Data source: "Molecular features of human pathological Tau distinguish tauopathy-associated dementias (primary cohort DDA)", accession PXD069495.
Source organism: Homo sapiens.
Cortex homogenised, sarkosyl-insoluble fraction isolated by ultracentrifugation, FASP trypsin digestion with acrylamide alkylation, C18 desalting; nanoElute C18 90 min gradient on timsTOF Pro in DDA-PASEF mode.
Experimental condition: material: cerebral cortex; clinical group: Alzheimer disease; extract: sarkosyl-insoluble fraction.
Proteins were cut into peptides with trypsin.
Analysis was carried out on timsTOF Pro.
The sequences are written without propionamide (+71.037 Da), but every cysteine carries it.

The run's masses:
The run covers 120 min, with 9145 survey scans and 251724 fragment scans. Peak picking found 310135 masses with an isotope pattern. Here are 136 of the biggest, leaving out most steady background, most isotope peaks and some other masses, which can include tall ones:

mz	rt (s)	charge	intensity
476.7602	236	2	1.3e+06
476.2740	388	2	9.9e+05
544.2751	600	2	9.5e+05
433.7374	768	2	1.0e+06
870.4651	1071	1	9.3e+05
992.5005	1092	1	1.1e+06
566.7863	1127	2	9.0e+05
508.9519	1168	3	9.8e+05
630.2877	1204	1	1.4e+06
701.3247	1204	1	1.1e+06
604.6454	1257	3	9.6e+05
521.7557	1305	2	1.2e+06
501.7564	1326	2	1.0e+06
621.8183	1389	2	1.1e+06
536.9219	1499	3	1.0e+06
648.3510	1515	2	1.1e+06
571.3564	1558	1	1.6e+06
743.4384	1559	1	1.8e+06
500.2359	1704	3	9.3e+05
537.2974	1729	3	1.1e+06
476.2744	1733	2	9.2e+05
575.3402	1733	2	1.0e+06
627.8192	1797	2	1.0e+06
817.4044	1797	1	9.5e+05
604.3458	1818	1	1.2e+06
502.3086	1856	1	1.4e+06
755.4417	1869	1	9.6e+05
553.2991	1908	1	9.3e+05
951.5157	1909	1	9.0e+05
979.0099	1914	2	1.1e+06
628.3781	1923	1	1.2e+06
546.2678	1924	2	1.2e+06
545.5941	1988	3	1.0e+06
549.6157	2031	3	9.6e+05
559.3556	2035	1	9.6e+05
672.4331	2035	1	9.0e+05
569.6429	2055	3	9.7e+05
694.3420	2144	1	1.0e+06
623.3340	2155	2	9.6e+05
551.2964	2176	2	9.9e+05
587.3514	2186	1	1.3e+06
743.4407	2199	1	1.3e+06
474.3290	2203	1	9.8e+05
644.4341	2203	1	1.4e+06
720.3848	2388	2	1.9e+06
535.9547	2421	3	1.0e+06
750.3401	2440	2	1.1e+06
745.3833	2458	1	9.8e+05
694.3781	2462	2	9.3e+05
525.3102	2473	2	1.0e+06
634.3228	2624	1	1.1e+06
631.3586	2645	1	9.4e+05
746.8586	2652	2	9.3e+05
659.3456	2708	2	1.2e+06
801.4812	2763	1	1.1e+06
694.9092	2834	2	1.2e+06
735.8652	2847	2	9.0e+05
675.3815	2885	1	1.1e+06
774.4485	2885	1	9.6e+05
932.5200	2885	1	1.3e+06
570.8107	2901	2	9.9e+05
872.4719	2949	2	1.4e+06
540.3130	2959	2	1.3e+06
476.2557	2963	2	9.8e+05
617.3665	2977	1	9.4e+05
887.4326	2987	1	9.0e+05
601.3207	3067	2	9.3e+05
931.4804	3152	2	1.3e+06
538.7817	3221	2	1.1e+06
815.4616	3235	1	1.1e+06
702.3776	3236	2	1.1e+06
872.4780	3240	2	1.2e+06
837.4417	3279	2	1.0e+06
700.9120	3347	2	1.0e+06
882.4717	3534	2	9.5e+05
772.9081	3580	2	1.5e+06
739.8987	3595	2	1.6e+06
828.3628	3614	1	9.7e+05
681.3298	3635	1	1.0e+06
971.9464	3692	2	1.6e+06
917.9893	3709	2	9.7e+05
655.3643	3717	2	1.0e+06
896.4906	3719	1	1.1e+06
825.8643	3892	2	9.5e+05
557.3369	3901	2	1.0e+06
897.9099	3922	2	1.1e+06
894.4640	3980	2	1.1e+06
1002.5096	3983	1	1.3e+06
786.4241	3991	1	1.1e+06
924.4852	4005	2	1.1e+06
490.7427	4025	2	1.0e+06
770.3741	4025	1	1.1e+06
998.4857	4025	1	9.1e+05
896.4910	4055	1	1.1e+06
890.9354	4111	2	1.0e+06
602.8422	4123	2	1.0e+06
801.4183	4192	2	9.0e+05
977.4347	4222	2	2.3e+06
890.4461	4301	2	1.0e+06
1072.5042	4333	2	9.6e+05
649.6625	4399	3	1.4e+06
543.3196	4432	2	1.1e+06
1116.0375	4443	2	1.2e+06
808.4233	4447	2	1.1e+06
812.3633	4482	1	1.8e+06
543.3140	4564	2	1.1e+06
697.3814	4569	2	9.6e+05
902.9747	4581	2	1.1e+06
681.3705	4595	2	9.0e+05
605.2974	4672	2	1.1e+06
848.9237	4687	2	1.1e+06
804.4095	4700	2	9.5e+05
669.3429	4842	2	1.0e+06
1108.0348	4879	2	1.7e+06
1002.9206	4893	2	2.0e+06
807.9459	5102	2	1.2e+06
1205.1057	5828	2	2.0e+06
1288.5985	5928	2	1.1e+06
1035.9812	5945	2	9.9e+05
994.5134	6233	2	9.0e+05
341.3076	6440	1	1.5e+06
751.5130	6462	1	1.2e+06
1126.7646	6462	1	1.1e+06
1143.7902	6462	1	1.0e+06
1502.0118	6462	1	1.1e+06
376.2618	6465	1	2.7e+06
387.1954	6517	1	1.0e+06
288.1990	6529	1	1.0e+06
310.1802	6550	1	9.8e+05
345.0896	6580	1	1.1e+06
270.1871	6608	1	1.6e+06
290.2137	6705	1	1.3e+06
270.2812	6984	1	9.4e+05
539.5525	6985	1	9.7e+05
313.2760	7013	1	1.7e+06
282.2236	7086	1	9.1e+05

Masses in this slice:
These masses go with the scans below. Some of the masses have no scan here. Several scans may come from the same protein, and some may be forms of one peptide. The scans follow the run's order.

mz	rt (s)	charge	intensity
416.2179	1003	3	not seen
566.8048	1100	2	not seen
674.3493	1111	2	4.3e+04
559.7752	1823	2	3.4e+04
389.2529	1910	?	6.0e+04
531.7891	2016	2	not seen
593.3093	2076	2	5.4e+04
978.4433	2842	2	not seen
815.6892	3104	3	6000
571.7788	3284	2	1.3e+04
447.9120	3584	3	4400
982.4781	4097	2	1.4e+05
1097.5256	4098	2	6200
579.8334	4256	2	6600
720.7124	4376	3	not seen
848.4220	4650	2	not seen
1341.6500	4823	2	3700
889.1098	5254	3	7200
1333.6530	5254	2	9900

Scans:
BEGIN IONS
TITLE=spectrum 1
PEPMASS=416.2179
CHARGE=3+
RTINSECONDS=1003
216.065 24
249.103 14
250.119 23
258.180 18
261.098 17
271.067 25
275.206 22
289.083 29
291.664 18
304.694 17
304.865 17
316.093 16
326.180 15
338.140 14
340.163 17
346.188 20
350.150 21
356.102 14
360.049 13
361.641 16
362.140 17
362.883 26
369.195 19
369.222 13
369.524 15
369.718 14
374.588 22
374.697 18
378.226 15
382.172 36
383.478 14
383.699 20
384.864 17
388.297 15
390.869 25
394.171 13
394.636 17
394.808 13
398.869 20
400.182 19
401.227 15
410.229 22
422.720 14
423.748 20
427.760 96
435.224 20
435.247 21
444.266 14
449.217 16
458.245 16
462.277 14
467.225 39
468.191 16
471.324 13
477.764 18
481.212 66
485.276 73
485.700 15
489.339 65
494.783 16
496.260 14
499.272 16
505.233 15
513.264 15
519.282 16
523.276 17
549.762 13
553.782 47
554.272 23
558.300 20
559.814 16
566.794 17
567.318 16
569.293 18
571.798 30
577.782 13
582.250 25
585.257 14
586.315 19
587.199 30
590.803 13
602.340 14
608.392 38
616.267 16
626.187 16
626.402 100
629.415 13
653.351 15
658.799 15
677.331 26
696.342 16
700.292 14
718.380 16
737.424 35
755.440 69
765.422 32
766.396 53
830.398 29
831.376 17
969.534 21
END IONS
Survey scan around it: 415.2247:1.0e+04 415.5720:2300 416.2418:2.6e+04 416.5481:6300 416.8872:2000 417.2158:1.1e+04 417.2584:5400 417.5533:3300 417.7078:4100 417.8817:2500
Assignment: NYDVEHTIKK
Confidence: 99%
Protein: Annexin A6 (ANXA6, P08133)
Labelled peaks:
y5	626.402
y7^2+	427.760
y8^2+	485.276
y6	755.440
y4	489.339
VEHT internal	467.225
y5-18	608.392
y6-18	737.424
a2	250.119
y2	275.206
y8	969.534
y9-17^2+	558.300
y2-17	258.180
y5-18^2+	304.694
y9^2+	566.794
y6^2+	378.226
y3	388.297
y6-17^2+	369.718
y6-18^2+	369.222
y4-18	471.324

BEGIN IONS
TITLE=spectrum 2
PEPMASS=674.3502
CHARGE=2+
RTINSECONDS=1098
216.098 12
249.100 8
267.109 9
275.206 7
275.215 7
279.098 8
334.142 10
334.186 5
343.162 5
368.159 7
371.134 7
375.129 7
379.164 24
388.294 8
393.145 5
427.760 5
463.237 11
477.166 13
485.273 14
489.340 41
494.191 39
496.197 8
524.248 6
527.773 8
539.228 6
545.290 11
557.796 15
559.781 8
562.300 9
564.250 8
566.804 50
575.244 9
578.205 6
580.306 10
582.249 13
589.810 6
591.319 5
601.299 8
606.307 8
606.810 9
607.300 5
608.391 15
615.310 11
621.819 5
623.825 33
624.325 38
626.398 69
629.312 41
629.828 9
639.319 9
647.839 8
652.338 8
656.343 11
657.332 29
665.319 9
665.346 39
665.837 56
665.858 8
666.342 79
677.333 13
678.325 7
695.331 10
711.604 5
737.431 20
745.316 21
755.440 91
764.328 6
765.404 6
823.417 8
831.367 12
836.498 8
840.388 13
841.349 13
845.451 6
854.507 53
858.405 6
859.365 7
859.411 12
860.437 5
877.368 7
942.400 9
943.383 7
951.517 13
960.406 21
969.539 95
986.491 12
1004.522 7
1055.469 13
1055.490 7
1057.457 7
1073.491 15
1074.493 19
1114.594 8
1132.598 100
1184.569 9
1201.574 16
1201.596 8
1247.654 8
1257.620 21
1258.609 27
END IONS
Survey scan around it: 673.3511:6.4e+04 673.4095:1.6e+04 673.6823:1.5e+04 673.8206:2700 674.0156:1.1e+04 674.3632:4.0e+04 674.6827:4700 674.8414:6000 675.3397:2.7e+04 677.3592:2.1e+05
Compared with scan 1, this peptide measures about 101.05 Da heavier. Recurring here: scan 1's y3, y4, y5, y6, y7^2+, y8, y8^2+ and y9^2+.
Assignment: TNYDVEHTIKK
Confidence: 99%
Protein: Annexin A6 (ANXA6, P08133)
Labelled peaks:
y9	1132.598
y8	969.539
y6	755.440
parent-17^2+ 13C	666.342
y5	626.398
parent-17^2+	665.837
y7	854.507
y9^2+	566.804
y4	489.340
b4	494.191
parent-18^2+	665.346
y10^2+ 13C	624.325
y10^2+	623.825
b3	379.164
b8	960.406
y6-18	737.431
b9 13C	1074.493
b10	1201.574
y9-18^2+	557.796
b9	1073.491
y5-18	608.391
y8^2+	485.273
y8-18	951.517
b4-17	477.166
b7-18	841.349
a7	831.367
b2	216.098
y10-17^2+	615.310
b10-17	1184.569
EH internal	267.109
b8-18	942.400
b5-18	575.244
EH-18 internal	249.100
b10^2+	601.299
y9-18	1114.594
YD internal	279.098
y3	388.294
y7-18	836.498
b7	859.365
y2	275.206
b9-18	1055.490
b8-17	943.383
EHT internal	368.159
y7^2+	427.760

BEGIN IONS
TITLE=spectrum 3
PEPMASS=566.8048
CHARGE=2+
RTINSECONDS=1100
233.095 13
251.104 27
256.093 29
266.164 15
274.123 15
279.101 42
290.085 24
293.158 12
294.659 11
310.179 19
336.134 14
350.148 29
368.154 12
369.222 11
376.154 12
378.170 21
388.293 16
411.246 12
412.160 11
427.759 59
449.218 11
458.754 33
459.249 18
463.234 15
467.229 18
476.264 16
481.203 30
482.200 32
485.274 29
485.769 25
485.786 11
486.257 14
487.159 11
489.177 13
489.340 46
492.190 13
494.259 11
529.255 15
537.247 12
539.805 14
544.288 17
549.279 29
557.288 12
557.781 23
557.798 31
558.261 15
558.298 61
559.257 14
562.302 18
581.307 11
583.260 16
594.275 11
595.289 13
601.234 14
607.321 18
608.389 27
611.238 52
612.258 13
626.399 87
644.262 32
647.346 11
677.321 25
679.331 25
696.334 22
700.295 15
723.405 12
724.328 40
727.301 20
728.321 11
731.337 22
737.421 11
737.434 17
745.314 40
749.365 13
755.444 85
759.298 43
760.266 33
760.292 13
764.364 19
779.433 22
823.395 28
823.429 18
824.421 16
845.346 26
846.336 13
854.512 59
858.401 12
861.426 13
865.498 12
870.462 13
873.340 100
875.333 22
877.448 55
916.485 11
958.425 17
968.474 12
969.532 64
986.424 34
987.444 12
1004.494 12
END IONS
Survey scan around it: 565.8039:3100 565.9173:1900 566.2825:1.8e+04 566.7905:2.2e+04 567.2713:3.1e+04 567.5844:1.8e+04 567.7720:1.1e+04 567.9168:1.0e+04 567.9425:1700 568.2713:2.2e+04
Compared with scan 1, the neutral mass is about 114.04 Da lighter. Shared peaks include that scan's y3, y4, y5, y6, y7^2+, y8 and y8^2+.
Assignment: YDVEHTIKK
Confidence: 99%
Protein: Annexin A6 (ANXA6, P08133)
Labelled peaks:
y5	626.399
y6	755.444
y8	969.532
parent-17^2+	558.298
y7^2+	427.759
y7	854.512
y4	489.340
b2	279.101
b6	745.314
b5	644.262
parent-18^2+	557.798
DVEH internal	481.203
EHT-18 internal	350.148
y8^2+	485.274
y5-18	608.389
a2	251.104
b3	378.170
b6-18	727.301
VEHT internal	467.229
y6-18	737.434
y3	388.293
y8-18^2+	476.264
b7	858.401
b8-18	968.474
EHT internal	368.154
y6-18^2+	369.222

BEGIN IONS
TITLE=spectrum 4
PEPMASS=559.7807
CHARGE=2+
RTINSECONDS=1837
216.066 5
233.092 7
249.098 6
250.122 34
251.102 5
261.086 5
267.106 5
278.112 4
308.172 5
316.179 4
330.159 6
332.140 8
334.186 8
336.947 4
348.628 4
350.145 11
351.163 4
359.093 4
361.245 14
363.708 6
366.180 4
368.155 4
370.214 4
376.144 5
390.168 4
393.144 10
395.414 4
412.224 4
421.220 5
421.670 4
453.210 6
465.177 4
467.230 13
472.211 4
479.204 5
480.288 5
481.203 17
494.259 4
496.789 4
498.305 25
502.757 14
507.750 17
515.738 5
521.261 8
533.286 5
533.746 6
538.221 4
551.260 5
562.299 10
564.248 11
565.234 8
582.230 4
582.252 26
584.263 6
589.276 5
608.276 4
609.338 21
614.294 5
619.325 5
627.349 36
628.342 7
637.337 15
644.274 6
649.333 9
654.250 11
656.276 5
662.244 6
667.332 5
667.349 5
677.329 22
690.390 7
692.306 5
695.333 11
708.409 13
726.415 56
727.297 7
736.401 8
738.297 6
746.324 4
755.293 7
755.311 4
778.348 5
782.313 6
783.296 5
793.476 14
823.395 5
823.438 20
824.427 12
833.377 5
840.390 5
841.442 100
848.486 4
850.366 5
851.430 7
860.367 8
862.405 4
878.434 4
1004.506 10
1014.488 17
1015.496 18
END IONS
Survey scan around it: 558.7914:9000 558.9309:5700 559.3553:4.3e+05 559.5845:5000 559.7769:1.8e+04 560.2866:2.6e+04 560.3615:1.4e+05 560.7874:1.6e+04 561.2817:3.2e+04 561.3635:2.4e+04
Relative to scan 1, the neutral mass is about 128.09 Da lighter. Shifted by that mass, divided by the ion's charge: that scan's y4 to 361.245 (y3 here), y5 to 498.305 (y4 here), y6 to 627.349 (y5 here), y7^2+ to 363.708 (y6^2+ here), y8 to 841.442 (y7 here).
Assignment: NYDVEHTIK
Confidence: 99%
Protein: Annexin A6 (ANXA6, P08133)
Labelled peaks:
y7	841.442
y6	726.415
y5	627.349
a2	250.122
y4	498.305
y5-18	609.338
y7-18	823.438
DVEH internal	481.203
y3	361.245
y8^2+	502.757
y6-18	708.409
y7-17	824.427
EHT-18 internal	350.145
y8	1004.506
b3	393.144
y6^2+	363.708
y7^2+	421.220
b2-17	261.086
y4-18	480.288
parent-17^2+	551.260
b2	278.112
EHT internal	368.155
y7-18^2+	412.224
b7-17^2+	421.670
VEH internal	366.180

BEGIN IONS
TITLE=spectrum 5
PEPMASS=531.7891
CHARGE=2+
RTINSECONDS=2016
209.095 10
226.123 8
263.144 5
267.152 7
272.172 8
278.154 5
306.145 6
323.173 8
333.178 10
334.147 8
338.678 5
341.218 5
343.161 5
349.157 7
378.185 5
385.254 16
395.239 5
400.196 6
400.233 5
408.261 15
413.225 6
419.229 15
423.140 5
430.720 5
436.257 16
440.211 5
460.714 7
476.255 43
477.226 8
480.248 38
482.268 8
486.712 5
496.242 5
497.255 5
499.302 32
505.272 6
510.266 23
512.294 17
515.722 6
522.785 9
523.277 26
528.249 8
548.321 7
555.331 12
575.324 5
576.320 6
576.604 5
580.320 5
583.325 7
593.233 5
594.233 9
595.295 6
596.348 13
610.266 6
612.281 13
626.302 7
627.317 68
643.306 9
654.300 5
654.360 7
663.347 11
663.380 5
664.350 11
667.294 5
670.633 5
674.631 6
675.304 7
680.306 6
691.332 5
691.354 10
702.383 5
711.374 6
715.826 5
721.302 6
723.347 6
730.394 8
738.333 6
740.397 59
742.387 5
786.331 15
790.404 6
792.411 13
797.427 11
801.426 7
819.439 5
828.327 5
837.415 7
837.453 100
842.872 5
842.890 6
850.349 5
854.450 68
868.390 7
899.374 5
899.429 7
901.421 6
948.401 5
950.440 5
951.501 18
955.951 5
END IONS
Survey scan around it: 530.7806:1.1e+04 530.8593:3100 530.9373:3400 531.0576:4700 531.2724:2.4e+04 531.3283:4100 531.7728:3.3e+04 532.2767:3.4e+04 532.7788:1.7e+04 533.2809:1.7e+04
Assignment: N[Ammonia-loss]KPLFFADK
Confidence: 75%
Protein: Annexin A6 (ANXA6, P08133), if the peptide is right
Labelled peaks:
y7	837.453
y5	627.317
y6	740.397
y4	480.248
parent-17^2+	523.277
b4	436.257
a4	408.261
y7^2+	419.229
a5	555.331
b2-17	209.095
y3	333.178
parent-18^2+	522.785
b6	730.394
b2	226.123
b3	323.173
b5	583.325
b7	801.426
b8-17	899.429
PLFFA internal	576.320
b3-17	306.145
y7-18	819.439

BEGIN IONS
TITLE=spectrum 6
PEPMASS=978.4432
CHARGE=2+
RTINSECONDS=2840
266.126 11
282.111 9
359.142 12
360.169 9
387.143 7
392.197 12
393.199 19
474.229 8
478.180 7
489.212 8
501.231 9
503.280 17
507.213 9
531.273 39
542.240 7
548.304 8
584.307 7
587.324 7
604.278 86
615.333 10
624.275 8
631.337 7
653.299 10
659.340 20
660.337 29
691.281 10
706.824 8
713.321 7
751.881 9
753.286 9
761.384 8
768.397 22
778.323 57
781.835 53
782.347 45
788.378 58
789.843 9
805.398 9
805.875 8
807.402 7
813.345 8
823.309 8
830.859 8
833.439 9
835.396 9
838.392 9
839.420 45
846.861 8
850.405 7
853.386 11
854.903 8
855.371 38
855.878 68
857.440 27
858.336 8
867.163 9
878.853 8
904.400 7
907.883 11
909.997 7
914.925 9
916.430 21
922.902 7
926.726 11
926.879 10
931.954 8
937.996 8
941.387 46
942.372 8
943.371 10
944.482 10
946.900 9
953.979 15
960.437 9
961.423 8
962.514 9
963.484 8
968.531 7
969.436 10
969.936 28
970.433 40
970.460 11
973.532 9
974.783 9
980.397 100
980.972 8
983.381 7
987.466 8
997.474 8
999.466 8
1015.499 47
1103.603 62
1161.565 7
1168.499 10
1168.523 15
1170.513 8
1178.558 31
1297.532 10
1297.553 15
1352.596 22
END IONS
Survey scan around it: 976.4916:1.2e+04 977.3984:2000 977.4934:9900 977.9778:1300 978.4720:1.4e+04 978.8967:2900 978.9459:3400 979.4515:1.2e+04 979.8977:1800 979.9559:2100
Assignment: FVFHQEQVYCPDCAK
Confidence: 99%
Protein: Isoform 1 of Four and a half LIM domains protein 1 (FHL1, Q13642-1) (or a close relative)
Labelled peaks:
y5	604.278
y13^2+ 13C	855.878
b6	788.378
y6	778.323
y12^2+	781.835
b8	1015.499
y7	941.387
parent-17^2+ 13C	970.433
b4	531.273
y13^2+	855.371
b9	1178.558
parent-17^2+	969.936
b10	1352.596
b7	916.430
b5	659.340
a4	503.280
y10	1297.553
y9	1168.523
y3	392.197
parent-18^2+	969.436
y4	507.213
y13-17^2+	846.861
b8-18	997.474
y4-18	489.212
y11^2+	713.321
FHQE internal	542.240
a5	631.337

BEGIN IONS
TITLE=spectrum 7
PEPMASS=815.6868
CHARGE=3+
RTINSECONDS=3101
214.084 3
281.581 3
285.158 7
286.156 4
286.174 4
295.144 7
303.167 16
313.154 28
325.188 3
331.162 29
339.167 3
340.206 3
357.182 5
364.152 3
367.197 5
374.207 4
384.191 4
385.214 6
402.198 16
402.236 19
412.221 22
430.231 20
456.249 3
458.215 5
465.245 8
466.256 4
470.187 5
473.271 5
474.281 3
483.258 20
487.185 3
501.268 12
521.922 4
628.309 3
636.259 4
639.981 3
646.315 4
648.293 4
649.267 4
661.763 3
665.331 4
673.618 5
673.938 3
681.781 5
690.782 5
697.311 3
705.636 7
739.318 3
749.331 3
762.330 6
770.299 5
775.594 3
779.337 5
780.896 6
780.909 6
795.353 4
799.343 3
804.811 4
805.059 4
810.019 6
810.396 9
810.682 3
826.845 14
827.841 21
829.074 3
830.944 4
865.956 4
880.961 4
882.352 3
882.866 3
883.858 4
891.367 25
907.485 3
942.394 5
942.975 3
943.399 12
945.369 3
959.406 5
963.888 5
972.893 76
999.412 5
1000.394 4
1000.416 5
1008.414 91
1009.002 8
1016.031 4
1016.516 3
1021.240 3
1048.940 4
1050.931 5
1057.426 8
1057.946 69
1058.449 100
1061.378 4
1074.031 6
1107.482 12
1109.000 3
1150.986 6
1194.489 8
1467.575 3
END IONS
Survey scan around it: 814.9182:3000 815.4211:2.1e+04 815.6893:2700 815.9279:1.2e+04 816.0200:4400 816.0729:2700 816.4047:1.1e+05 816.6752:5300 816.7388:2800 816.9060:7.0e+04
Assignment: GSSVVAYEGQSWHDYCFHCK
Confidence: 99%
Protein: Isoform 1 of Four and a half LIM domains protein 1 (FHL1, Q13642-1) (or a close relative)
Labelled peaks:
y16^2+ 13C	1058.449
y15^2+	1008.414
y14^2+	972.893
y16^2+	1057.946
b4	331.162
b4-18	313.154
y13^2+	891.367
b5-18	412.221
b5	430.231
b6-18	483.258
a5	402.236
a4	303.167
y12^2+	826.845
b6	501.268
y17^2+	1107.482
y8	1194.489
y7	1057.426
y18^2+	1150.986
parent-17^3+	810.019
y3	458.215
y14-18^2+	963.888
y5	779.337
a6	473.271
y9^2+	690.782
y6	942.394
y15-18^2+	999.412
y9-18^2+	681.781
SVV internal	286.174
b7-18	646.315
y16-18^2+	1048.940
b3-18	214.084
y13-17^2+	882.866
AYE internal	364.152
y13-18^2+	882.352
y10	1467.575

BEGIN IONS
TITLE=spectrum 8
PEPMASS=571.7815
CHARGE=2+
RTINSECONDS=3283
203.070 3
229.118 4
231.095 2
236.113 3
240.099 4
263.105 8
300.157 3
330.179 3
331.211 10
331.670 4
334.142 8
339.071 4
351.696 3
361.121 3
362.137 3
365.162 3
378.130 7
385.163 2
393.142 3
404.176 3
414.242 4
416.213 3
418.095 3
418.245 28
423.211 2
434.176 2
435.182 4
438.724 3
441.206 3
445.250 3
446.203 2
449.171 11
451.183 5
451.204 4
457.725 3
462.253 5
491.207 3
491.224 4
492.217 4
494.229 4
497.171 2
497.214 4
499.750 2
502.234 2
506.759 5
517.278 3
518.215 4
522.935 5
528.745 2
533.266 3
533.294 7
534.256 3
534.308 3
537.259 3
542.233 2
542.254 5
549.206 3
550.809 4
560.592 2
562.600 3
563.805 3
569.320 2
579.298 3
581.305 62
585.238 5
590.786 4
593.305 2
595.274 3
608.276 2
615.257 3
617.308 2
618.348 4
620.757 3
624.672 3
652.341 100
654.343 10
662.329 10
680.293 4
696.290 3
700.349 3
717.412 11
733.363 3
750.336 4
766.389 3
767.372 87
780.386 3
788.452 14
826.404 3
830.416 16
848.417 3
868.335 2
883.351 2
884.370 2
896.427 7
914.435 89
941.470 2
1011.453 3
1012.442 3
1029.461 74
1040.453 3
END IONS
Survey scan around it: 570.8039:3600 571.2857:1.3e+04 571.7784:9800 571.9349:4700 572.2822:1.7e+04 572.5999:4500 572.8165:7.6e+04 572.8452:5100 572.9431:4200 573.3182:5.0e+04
Assignment: IDFDAYSVGR
Confidence: 99%
Protein: Isoform LCRMP-1 of Dihydropyrimidinase-related protein 1 (CRMP1, Q14194-2)
Labelled peaks:
y6	652.341
y8	914.435
y7	767.372
y9	1029.461
y5	581.305
y4	418.245
y3	331.211
FDA internal	334.142
DF internal	263.105
y8-18	896.427
DFD internal	378.130
y7-17	750.336
b2	229.118
b4	491.207
y9-18	1011.453
y9-17	1012.442
y8^2+	457.725

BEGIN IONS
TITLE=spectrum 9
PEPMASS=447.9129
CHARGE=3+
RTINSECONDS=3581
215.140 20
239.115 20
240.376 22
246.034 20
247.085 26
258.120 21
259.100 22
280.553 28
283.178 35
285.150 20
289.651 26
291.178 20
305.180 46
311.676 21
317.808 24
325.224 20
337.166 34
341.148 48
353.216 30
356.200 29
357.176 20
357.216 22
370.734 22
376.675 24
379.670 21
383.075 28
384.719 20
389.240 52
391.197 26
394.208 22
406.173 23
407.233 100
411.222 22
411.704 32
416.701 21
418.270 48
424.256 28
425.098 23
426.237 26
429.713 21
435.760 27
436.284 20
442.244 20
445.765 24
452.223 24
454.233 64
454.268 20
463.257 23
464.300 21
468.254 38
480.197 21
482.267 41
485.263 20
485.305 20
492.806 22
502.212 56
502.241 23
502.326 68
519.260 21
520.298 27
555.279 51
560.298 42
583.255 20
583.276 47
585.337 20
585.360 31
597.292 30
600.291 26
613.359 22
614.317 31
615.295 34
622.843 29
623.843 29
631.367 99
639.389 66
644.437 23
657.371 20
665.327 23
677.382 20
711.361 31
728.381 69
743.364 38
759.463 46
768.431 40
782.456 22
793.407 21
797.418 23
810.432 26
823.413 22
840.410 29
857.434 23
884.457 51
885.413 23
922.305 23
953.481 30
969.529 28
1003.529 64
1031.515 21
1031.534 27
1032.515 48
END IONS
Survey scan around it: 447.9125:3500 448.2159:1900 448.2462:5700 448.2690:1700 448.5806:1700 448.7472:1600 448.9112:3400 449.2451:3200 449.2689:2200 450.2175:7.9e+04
Assignment: PGALDEKELIEK
Confidence: 99%
Protein: ADP-ribosylation factor-like protein 8A (ARL8A, Q96BM9)
Labelled peaks:
y5	631.367
y4	502.326
y8	1003.529
b5	454.233
DEKE internal	502.212
y3	389.240
a6	555.279
b6	583.276
y6	759.463
b9-18^2+	468.254
b8-18^2+	411.704
b7	711.361
y11-17^2+	614.317
b9	953.481
b8	840.410
y11^2+	622.843
a5	426.237
y5-18	613.359
GALD internal	357.176
parent-17^3+	442.244
y4-17	485.305
ELIE internal	485.263

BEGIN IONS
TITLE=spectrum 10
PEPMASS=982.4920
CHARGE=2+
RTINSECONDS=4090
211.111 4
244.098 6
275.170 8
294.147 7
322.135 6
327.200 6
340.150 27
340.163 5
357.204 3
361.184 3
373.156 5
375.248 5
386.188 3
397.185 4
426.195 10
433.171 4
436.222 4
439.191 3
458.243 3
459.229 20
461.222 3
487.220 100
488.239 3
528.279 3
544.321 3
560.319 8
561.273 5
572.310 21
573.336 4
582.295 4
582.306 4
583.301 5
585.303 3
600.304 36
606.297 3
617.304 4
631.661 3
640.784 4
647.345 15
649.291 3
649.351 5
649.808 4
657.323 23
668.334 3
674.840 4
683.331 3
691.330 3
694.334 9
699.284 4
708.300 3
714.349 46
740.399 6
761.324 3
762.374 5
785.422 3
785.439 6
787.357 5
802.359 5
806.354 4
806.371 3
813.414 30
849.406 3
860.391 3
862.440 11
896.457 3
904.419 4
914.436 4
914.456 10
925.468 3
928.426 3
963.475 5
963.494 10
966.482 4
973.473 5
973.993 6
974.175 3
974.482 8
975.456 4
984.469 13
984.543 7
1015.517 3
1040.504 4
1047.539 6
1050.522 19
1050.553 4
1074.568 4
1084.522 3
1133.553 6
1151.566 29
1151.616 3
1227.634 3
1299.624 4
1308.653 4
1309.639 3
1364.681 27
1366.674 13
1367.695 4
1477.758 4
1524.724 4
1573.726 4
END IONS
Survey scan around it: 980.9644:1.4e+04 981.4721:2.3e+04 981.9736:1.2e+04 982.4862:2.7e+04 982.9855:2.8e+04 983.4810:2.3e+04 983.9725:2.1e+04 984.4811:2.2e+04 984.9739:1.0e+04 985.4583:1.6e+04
Assignment: KNEDLGQEEIVQLCM[Oxidation]K
Confidence: 85%
Protein: Glutamine and serine-rich protein 1 (QSER1, Q2KHR3)
Labelled peaks:
b4	487.220
b5	600.304
y11	1364.681
b6	657.323
a5	572.310
y8	1050.522
b12-17	1366.674
y2	294.147
parent-18^2+	973.473
y12	1477.758
b8	914.436
b5-18	582.295
b12-18^2+	683.331

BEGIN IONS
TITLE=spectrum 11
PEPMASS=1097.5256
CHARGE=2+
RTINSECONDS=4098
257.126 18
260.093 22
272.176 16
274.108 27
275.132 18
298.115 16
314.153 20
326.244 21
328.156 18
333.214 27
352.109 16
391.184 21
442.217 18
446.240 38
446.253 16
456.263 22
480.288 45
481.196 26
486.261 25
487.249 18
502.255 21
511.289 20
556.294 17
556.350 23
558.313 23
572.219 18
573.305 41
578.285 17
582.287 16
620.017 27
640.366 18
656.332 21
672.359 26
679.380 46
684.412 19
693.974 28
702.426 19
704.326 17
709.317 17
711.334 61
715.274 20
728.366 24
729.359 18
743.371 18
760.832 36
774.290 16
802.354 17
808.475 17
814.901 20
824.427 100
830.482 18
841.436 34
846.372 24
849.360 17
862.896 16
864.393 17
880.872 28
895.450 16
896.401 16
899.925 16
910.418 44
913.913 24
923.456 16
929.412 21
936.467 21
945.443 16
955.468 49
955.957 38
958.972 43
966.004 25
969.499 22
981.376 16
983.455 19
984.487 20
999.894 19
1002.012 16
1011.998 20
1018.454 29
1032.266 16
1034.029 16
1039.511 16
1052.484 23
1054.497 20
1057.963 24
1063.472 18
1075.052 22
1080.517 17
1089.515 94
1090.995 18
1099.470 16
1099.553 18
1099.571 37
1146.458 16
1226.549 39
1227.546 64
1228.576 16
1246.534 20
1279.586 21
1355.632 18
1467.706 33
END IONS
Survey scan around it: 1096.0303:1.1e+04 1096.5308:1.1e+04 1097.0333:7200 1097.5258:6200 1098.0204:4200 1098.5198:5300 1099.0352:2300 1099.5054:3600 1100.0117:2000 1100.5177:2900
Assignment: NGLLSNQLQSSEDEQAFVSK
Confidence: 90%
Protein: A-type voltage-gated potassium channel KCND2 (KCND2, Q9NZV8)
Labelled peaks:
y17^2+	955.468
y6	679.380
y4	480.288
y11	1226.549
y13	1467.706
y3	333.214
y9	1052.484
y18^2+	1011.998
b6-17	582.287
y8	923.456

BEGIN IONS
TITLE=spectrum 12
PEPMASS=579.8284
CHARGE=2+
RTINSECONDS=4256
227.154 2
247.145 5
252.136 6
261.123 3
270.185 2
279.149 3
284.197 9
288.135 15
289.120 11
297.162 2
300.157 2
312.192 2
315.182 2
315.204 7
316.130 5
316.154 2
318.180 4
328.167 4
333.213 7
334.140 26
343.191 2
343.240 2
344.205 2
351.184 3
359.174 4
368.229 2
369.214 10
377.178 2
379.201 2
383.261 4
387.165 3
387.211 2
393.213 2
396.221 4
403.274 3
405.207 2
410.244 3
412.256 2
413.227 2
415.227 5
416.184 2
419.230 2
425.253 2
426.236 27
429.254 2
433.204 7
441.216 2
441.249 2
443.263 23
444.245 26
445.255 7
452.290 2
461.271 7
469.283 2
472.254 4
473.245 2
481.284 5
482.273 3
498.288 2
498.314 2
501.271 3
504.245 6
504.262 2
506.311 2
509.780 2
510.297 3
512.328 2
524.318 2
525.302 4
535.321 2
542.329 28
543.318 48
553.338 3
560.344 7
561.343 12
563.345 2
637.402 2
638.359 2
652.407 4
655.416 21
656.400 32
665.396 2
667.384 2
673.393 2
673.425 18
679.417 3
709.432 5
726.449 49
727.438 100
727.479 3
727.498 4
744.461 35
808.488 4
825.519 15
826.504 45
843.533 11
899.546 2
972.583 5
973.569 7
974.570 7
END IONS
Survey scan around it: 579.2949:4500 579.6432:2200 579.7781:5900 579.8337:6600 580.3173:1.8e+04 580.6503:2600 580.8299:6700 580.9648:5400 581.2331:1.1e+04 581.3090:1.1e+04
Assignment: no reliable match

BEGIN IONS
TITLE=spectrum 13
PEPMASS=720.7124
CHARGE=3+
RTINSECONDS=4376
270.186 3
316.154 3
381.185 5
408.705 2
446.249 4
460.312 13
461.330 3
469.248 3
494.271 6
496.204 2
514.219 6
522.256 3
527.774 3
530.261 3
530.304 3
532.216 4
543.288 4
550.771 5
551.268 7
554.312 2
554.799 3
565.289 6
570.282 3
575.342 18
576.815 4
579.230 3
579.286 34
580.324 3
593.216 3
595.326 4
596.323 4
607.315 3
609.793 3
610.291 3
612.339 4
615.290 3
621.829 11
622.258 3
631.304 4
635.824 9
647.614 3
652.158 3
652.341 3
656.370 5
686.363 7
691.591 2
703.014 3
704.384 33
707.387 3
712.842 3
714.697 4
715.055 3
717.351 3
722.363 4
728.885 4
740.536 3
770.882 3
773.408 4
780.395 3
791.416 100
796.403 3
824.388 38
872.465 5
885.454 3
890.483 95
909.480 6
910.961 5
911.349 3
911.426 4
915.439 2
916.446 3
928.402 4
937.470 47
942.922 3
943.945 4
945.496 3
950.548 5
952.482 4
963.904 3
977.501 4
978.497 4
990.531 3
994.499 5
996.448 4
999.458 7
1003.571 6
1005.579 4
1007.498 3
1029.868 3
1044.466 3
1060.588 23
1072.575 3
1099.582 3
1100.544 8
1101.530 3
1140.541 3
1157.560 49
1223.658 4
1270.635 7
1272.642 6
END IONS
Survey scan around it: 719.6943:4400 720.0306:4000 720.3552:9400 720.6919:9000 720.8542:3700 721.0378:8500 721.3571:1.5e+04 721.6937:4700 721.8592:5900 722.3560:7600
Assignment: VGSHITGGDIYGIVSEN[Deamidated]SLIK
Confidence: 99%
Protein: V-type proton ATPase catalytic subunit A (ATP6V1A, P38606)
Labelled peaks:
y7	791.416
y8	890.483
b12	1157.560
b10	937.470
b9	824.388
b12^2+	579.286
y6	704.384
y10	1060.588
y5	575.342
y4	460.312
b13^2+	635.824
b11	1100.544
b13	1270.635
y6-18	686.363
b11^2+ 13C	551.268
a10	909.480
y9	1003.571
b5	494.271
b4	381.185
y8-18	872.465
b11^2+	550.771
y11^2+	612.339
parent-18^3+	714.697
b15^2+	728.885
y7-18	773.408
y11	1223.658
b6	595.326
b7	652.341
b12-18^2+	570.282
b10^2+	469.248
b20^2+	1007.498

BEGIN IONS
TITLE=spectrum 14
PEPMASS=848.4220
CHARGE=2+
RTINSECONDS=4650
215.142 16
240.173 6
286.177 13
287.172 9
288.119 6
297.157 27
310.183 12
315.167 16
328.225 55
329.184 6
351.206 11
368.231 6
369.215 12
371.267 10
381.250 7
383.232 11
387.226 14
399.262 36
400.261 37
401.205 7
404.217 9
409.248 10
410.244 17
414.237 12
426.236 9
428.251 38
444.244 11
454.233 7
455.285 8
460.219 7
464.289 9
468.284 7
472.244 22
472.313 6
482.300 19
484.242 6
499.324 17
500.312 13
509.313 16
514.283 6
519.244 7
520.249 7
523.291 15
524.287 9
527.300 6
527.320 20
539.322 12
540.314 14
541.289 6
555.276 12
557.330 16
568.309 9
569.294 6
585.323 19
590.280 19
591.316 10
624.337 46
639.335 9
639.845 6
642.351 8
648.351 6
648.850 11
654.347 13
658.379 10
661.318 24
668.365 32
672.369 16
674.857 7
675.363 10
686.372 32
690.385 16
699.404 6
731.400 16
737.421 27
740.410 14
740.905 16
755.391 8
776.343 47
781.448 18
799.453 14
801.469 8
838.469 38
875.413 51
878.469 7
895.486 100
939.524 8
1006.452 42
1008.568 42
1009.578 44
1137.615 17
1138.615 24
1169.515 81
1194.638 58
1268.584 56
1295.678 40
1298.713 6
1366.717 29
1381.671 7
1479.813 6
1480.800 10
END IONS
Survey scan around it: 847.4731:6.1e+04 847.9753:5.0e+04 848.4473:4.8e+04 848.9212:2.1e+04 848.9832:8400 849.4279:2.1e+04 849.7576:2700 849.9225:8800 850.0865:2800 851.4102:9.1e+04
Assignment: GVSAIVYMVDAADQEK
Confidence: 99%
Protein: ADP-ribosylation factor-like protein 8A (ARL8A, Q96BM9)
Labelled peaks:
y10	1169.515
y11	1268.584
y8	875.413
y7	776.343
y9	1006.452
b5	428.251
b4-18	297.157
y6	661.318
b6	527.320
y5	590.280
b5-18	410.244
a6	499.324
b7	690.385
b6-18	509.313
b4	315.167
b7-18	672.369
y3	404.217
a4	287.172
y12	1381.671
y4	519.244
Probable co-eluting peptide: TILATGELGTLTNVYK, charge 2, m/z 847.48; its peaks: b2 215.142, b3 328.225, b4 399.262, y3 409.248, b5 500.312, y4 523.291, b6 557.330, y5 624.337, b7 686.372, y6 737.421, b8 799.453, y7 838.469, y8 895.486, y9 1008.568, y10 1137.615, y11 1194.638, y13 1366.717, y14 1479.813

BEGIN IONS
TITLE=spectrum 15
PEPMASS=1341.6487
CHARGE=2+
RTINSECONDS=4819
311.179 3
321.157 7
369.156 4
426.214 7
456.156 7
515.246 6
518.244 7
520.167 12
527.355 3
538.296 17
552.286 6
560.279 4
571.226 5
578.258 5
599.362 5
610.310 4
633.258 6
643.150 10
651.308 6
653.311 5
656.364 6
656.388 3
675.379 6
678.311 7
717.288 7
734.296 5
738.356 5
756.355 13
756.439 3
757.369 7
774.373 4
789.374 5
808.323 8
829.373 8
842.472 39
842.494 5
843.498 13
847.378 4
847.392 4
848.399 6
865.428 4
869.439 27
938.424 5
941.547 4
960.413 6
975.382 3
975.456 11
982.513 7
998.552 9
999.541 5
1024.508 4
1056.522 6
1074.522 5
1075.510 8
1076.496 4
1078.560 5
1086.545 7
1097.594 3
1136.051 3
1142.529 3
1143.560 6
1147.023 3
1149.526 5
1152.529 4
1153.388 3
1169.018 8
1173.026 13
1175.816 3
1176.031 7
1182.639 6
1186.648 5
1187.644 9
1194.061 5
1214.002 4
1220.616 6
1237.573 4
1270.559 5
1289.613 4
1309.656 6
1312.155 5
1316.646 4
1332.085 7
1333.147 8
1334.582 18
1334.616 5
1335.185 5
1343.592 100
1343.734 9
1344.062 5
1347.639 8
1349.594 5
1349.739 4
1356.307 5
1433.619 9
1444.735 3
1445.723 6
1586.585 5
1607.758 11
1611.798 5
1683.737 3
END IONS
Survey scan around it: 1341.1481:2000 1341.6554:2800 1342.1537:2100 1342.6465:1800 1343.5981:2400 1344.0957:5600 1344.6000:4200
Assignment: LEGDM[Oxidation]ATIQVYEETSGVSVGDPVLR as its M+1 isotope
Confidence: 30%
Not ruled out: LEGDM[Oxidation]ATIQ[Deamidated]VYEETSGVSVGDPVLR, probability 5%
Protein: V-type proton ATPase catalytic subunit A (ATP6V1A, P38606), if the peptide is right
Labelled peaks under the best match:
y8	842.472
b9	975.456
y12 13C	1187.644
y10	998.552
b8-18	829.373
y6	656.364
b6	633.258
b8 13C	848.399
b10-18	1056.522
b7	734.296
y5	599.362
b12-17	1349.594
y12	1186.648
b10	1074.522
b8	847.392
y9	941.547
b11	1237.573
b15	1683.737
y14	1444.735

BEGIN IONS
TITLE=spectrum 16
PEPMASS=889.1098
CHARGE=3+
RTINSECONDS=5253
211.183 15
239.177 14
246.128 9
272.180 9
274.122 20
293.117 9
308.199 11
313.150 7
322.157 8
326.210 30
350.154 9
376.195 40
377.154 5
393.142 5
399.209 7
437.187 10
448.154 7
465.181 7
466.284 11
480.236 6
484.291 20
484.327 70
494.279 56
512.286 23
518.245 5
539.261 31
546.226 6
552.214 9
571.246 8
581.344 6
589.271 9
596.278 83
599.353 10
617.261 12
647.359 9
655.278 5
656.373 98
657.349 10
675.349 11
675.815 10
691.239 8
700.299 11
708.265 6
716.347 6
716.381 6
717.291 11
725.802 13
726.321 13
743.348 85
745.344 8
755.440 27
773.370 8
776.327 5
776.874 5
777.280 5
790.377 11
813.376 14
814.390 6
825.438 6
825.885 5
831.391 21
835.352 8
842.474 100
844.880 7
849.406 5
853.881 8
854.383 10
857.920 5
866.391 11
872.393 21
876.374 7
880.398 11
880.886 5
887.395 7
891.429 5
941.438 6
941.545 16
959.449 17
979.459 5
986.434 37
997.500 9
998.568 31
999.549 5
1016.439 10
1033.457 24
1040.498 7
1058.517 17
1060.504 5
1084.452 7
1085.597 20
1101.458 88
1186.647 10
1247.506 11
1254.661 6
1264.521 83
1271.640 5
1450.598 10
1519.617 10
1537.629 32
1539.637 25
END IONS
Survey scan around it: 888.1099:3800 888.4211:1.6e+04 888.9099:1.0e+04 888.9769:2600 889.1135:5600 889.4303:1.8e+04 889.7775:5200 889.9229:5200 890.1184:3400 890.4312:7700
Assignment: LEGDMATIQVYEETSGVSVGDPVLR
Confidence: 99%
Protein: V-type proton ATPase catalytic subunit A (ATP6V1A, P38606)
Labelled peaks:
y8	842.474
y6	656.373
y4	484.327
y10	998.568
y7	755.440
b8	831.391
y11	1085.597
b10	1058.517
b9	959.449
y9	941.545
b8-18	813.376
b6	617.261
b7-18	700.299
y12	1186.647
y5	599.353
a6	589.271
b10-18	1040.498
y5-18	581.344
b9-18	941.438
y8-17	825.438
b5	546.226

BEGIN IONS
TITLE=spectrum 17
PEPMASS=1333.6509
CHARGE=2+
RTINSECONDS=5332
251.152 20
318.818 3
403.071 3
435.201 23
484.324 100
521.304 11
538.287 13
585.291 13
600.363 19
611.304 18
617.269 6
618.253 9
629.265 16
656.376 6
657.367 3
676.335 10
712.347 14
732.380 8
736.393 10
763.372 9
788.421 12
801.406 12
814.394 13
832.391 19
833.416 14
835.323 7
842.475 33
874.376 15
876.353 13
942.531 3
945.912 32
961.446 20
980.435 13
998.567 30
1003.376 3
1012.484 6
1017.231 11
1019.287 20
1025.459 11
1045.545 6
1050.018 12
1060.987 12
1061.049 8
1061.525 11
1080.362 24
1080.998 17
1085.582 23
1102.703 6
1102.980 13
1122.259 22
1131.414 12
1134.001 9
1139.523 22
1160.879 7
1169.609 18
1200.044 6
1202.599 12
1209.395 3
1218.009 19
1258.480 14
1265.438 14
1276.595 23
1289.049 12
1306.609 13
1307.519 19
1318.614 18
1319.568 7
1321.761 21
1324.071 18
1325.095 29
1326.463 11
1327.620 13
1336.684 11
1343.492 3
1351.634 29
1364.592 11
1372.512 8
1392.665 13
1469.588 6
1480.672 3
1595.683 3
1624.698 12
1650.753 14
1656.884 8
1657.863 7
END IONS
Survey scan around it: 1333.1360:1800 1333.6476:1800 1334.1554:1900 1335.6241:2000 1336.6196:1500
Assignment: LEGDMATIQ[Deamidated]VYEETSGVSVGDPVLR
Confidence: 40%
Not ruled out: LEGDMATIQVYEETSGVSVGDPVLR as its M+1 isotope, probability 15%
Deamidation and a 13C precursor both add about 1 Da.
Protein: V-type proton ATPase catalytic subunit A (ATP6V1A, P38606), if the peptide is right
Labelled peaks under the best match:
y4	484.324
y8	842.475
y10	998.567
b12	1351.634
y11	1085.582
y12-17	1169.609
b15-18	1650.753
y20^2+	1061.049
b6	617.269
y6	656.376
b13	1480.672

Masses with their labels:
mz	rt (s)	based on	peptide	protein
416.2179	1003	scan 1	NYDVEHTIKK	ANXA6
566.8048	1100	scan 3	YDVEHTIKK	ANXA6
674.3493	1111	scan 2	TNYDVEHTIKK	ANXA6
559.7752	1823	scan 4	NYDVEHTIK	ANXA6
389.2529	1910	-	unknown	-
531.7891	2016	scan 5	N[Ammonia-loss]KPLFFADK (uncertain)	ANXA6, if the peptide is right
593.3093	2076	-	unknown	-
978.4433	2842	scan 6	FVFHQEQVYCPDCAK	FHL1 (or a close relative)
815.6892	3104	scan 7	GSSVVAYEGQSWHDYCFHCK	FHL1 (or a close relative)
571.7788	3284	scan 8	IDFDAYSVGR	CRMP1
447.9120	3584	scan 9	PGALDEKELIEK	ARL8A
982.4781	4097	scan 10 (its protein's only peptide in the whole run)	KNEDLGQEEIVQLCM[Oxidation]K	QSER1 (rests on one peptide)
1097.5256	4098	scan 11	NGLLSNQLQSSEDEQAFVSK	KCND2
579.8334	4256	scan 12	unknown	-
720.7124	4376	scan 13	VGSHITGGDIYGIVSEN[Deamidated]SLIK	ATP6V1A
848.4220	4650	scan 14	GVSAIVYMVDAADQEK	ARL8A
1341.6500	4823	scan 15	LEGDM[Oxidation]ATIQVYEETSGVSVGDPVLR as its M+1 isotope (only a guess)	ATP6V1A, if the peptide is right
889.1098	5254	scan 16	LEGDMATIQVYEETSGVSVGDPVLR	ATP6V1A
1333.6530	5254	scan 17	LEGDMATIQ[Deamidated]VYEETSGVSVGDPVLR (only a guess)	ATP6V1A, if the peptide is right

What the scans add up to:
- Scans 1, 2, 3 and 4: 4 peptides of Annexin A6 (ANXA6, P08133). These scans cover residues 570-580 of its 673 residues. Scan 5 may belong here too.
- Scans 6 and 7: 2 peptides of Isoform 1 of Four and a half LIM domains protein 1 (FHL1, Q13642-1). These scans cover residues 234-253 and 264-278 of its 280 residues. Each could also come from a close relative.
- Scans 9 and 14: 2 peptides of ADP-ribosylation factor-like protein 8A (ARL8A, Q96BM9). These scans cover residues 88-103 and 135-146 of its 186 residues.
- Scans 13 and 16: 2 peptides of V-type proton ATPase catalytic subunit A (ATP6V1A, P38606). These scans cover residues 57-81 and 143-163 of its 617 residues. Scans 15 and 17 may belong here too.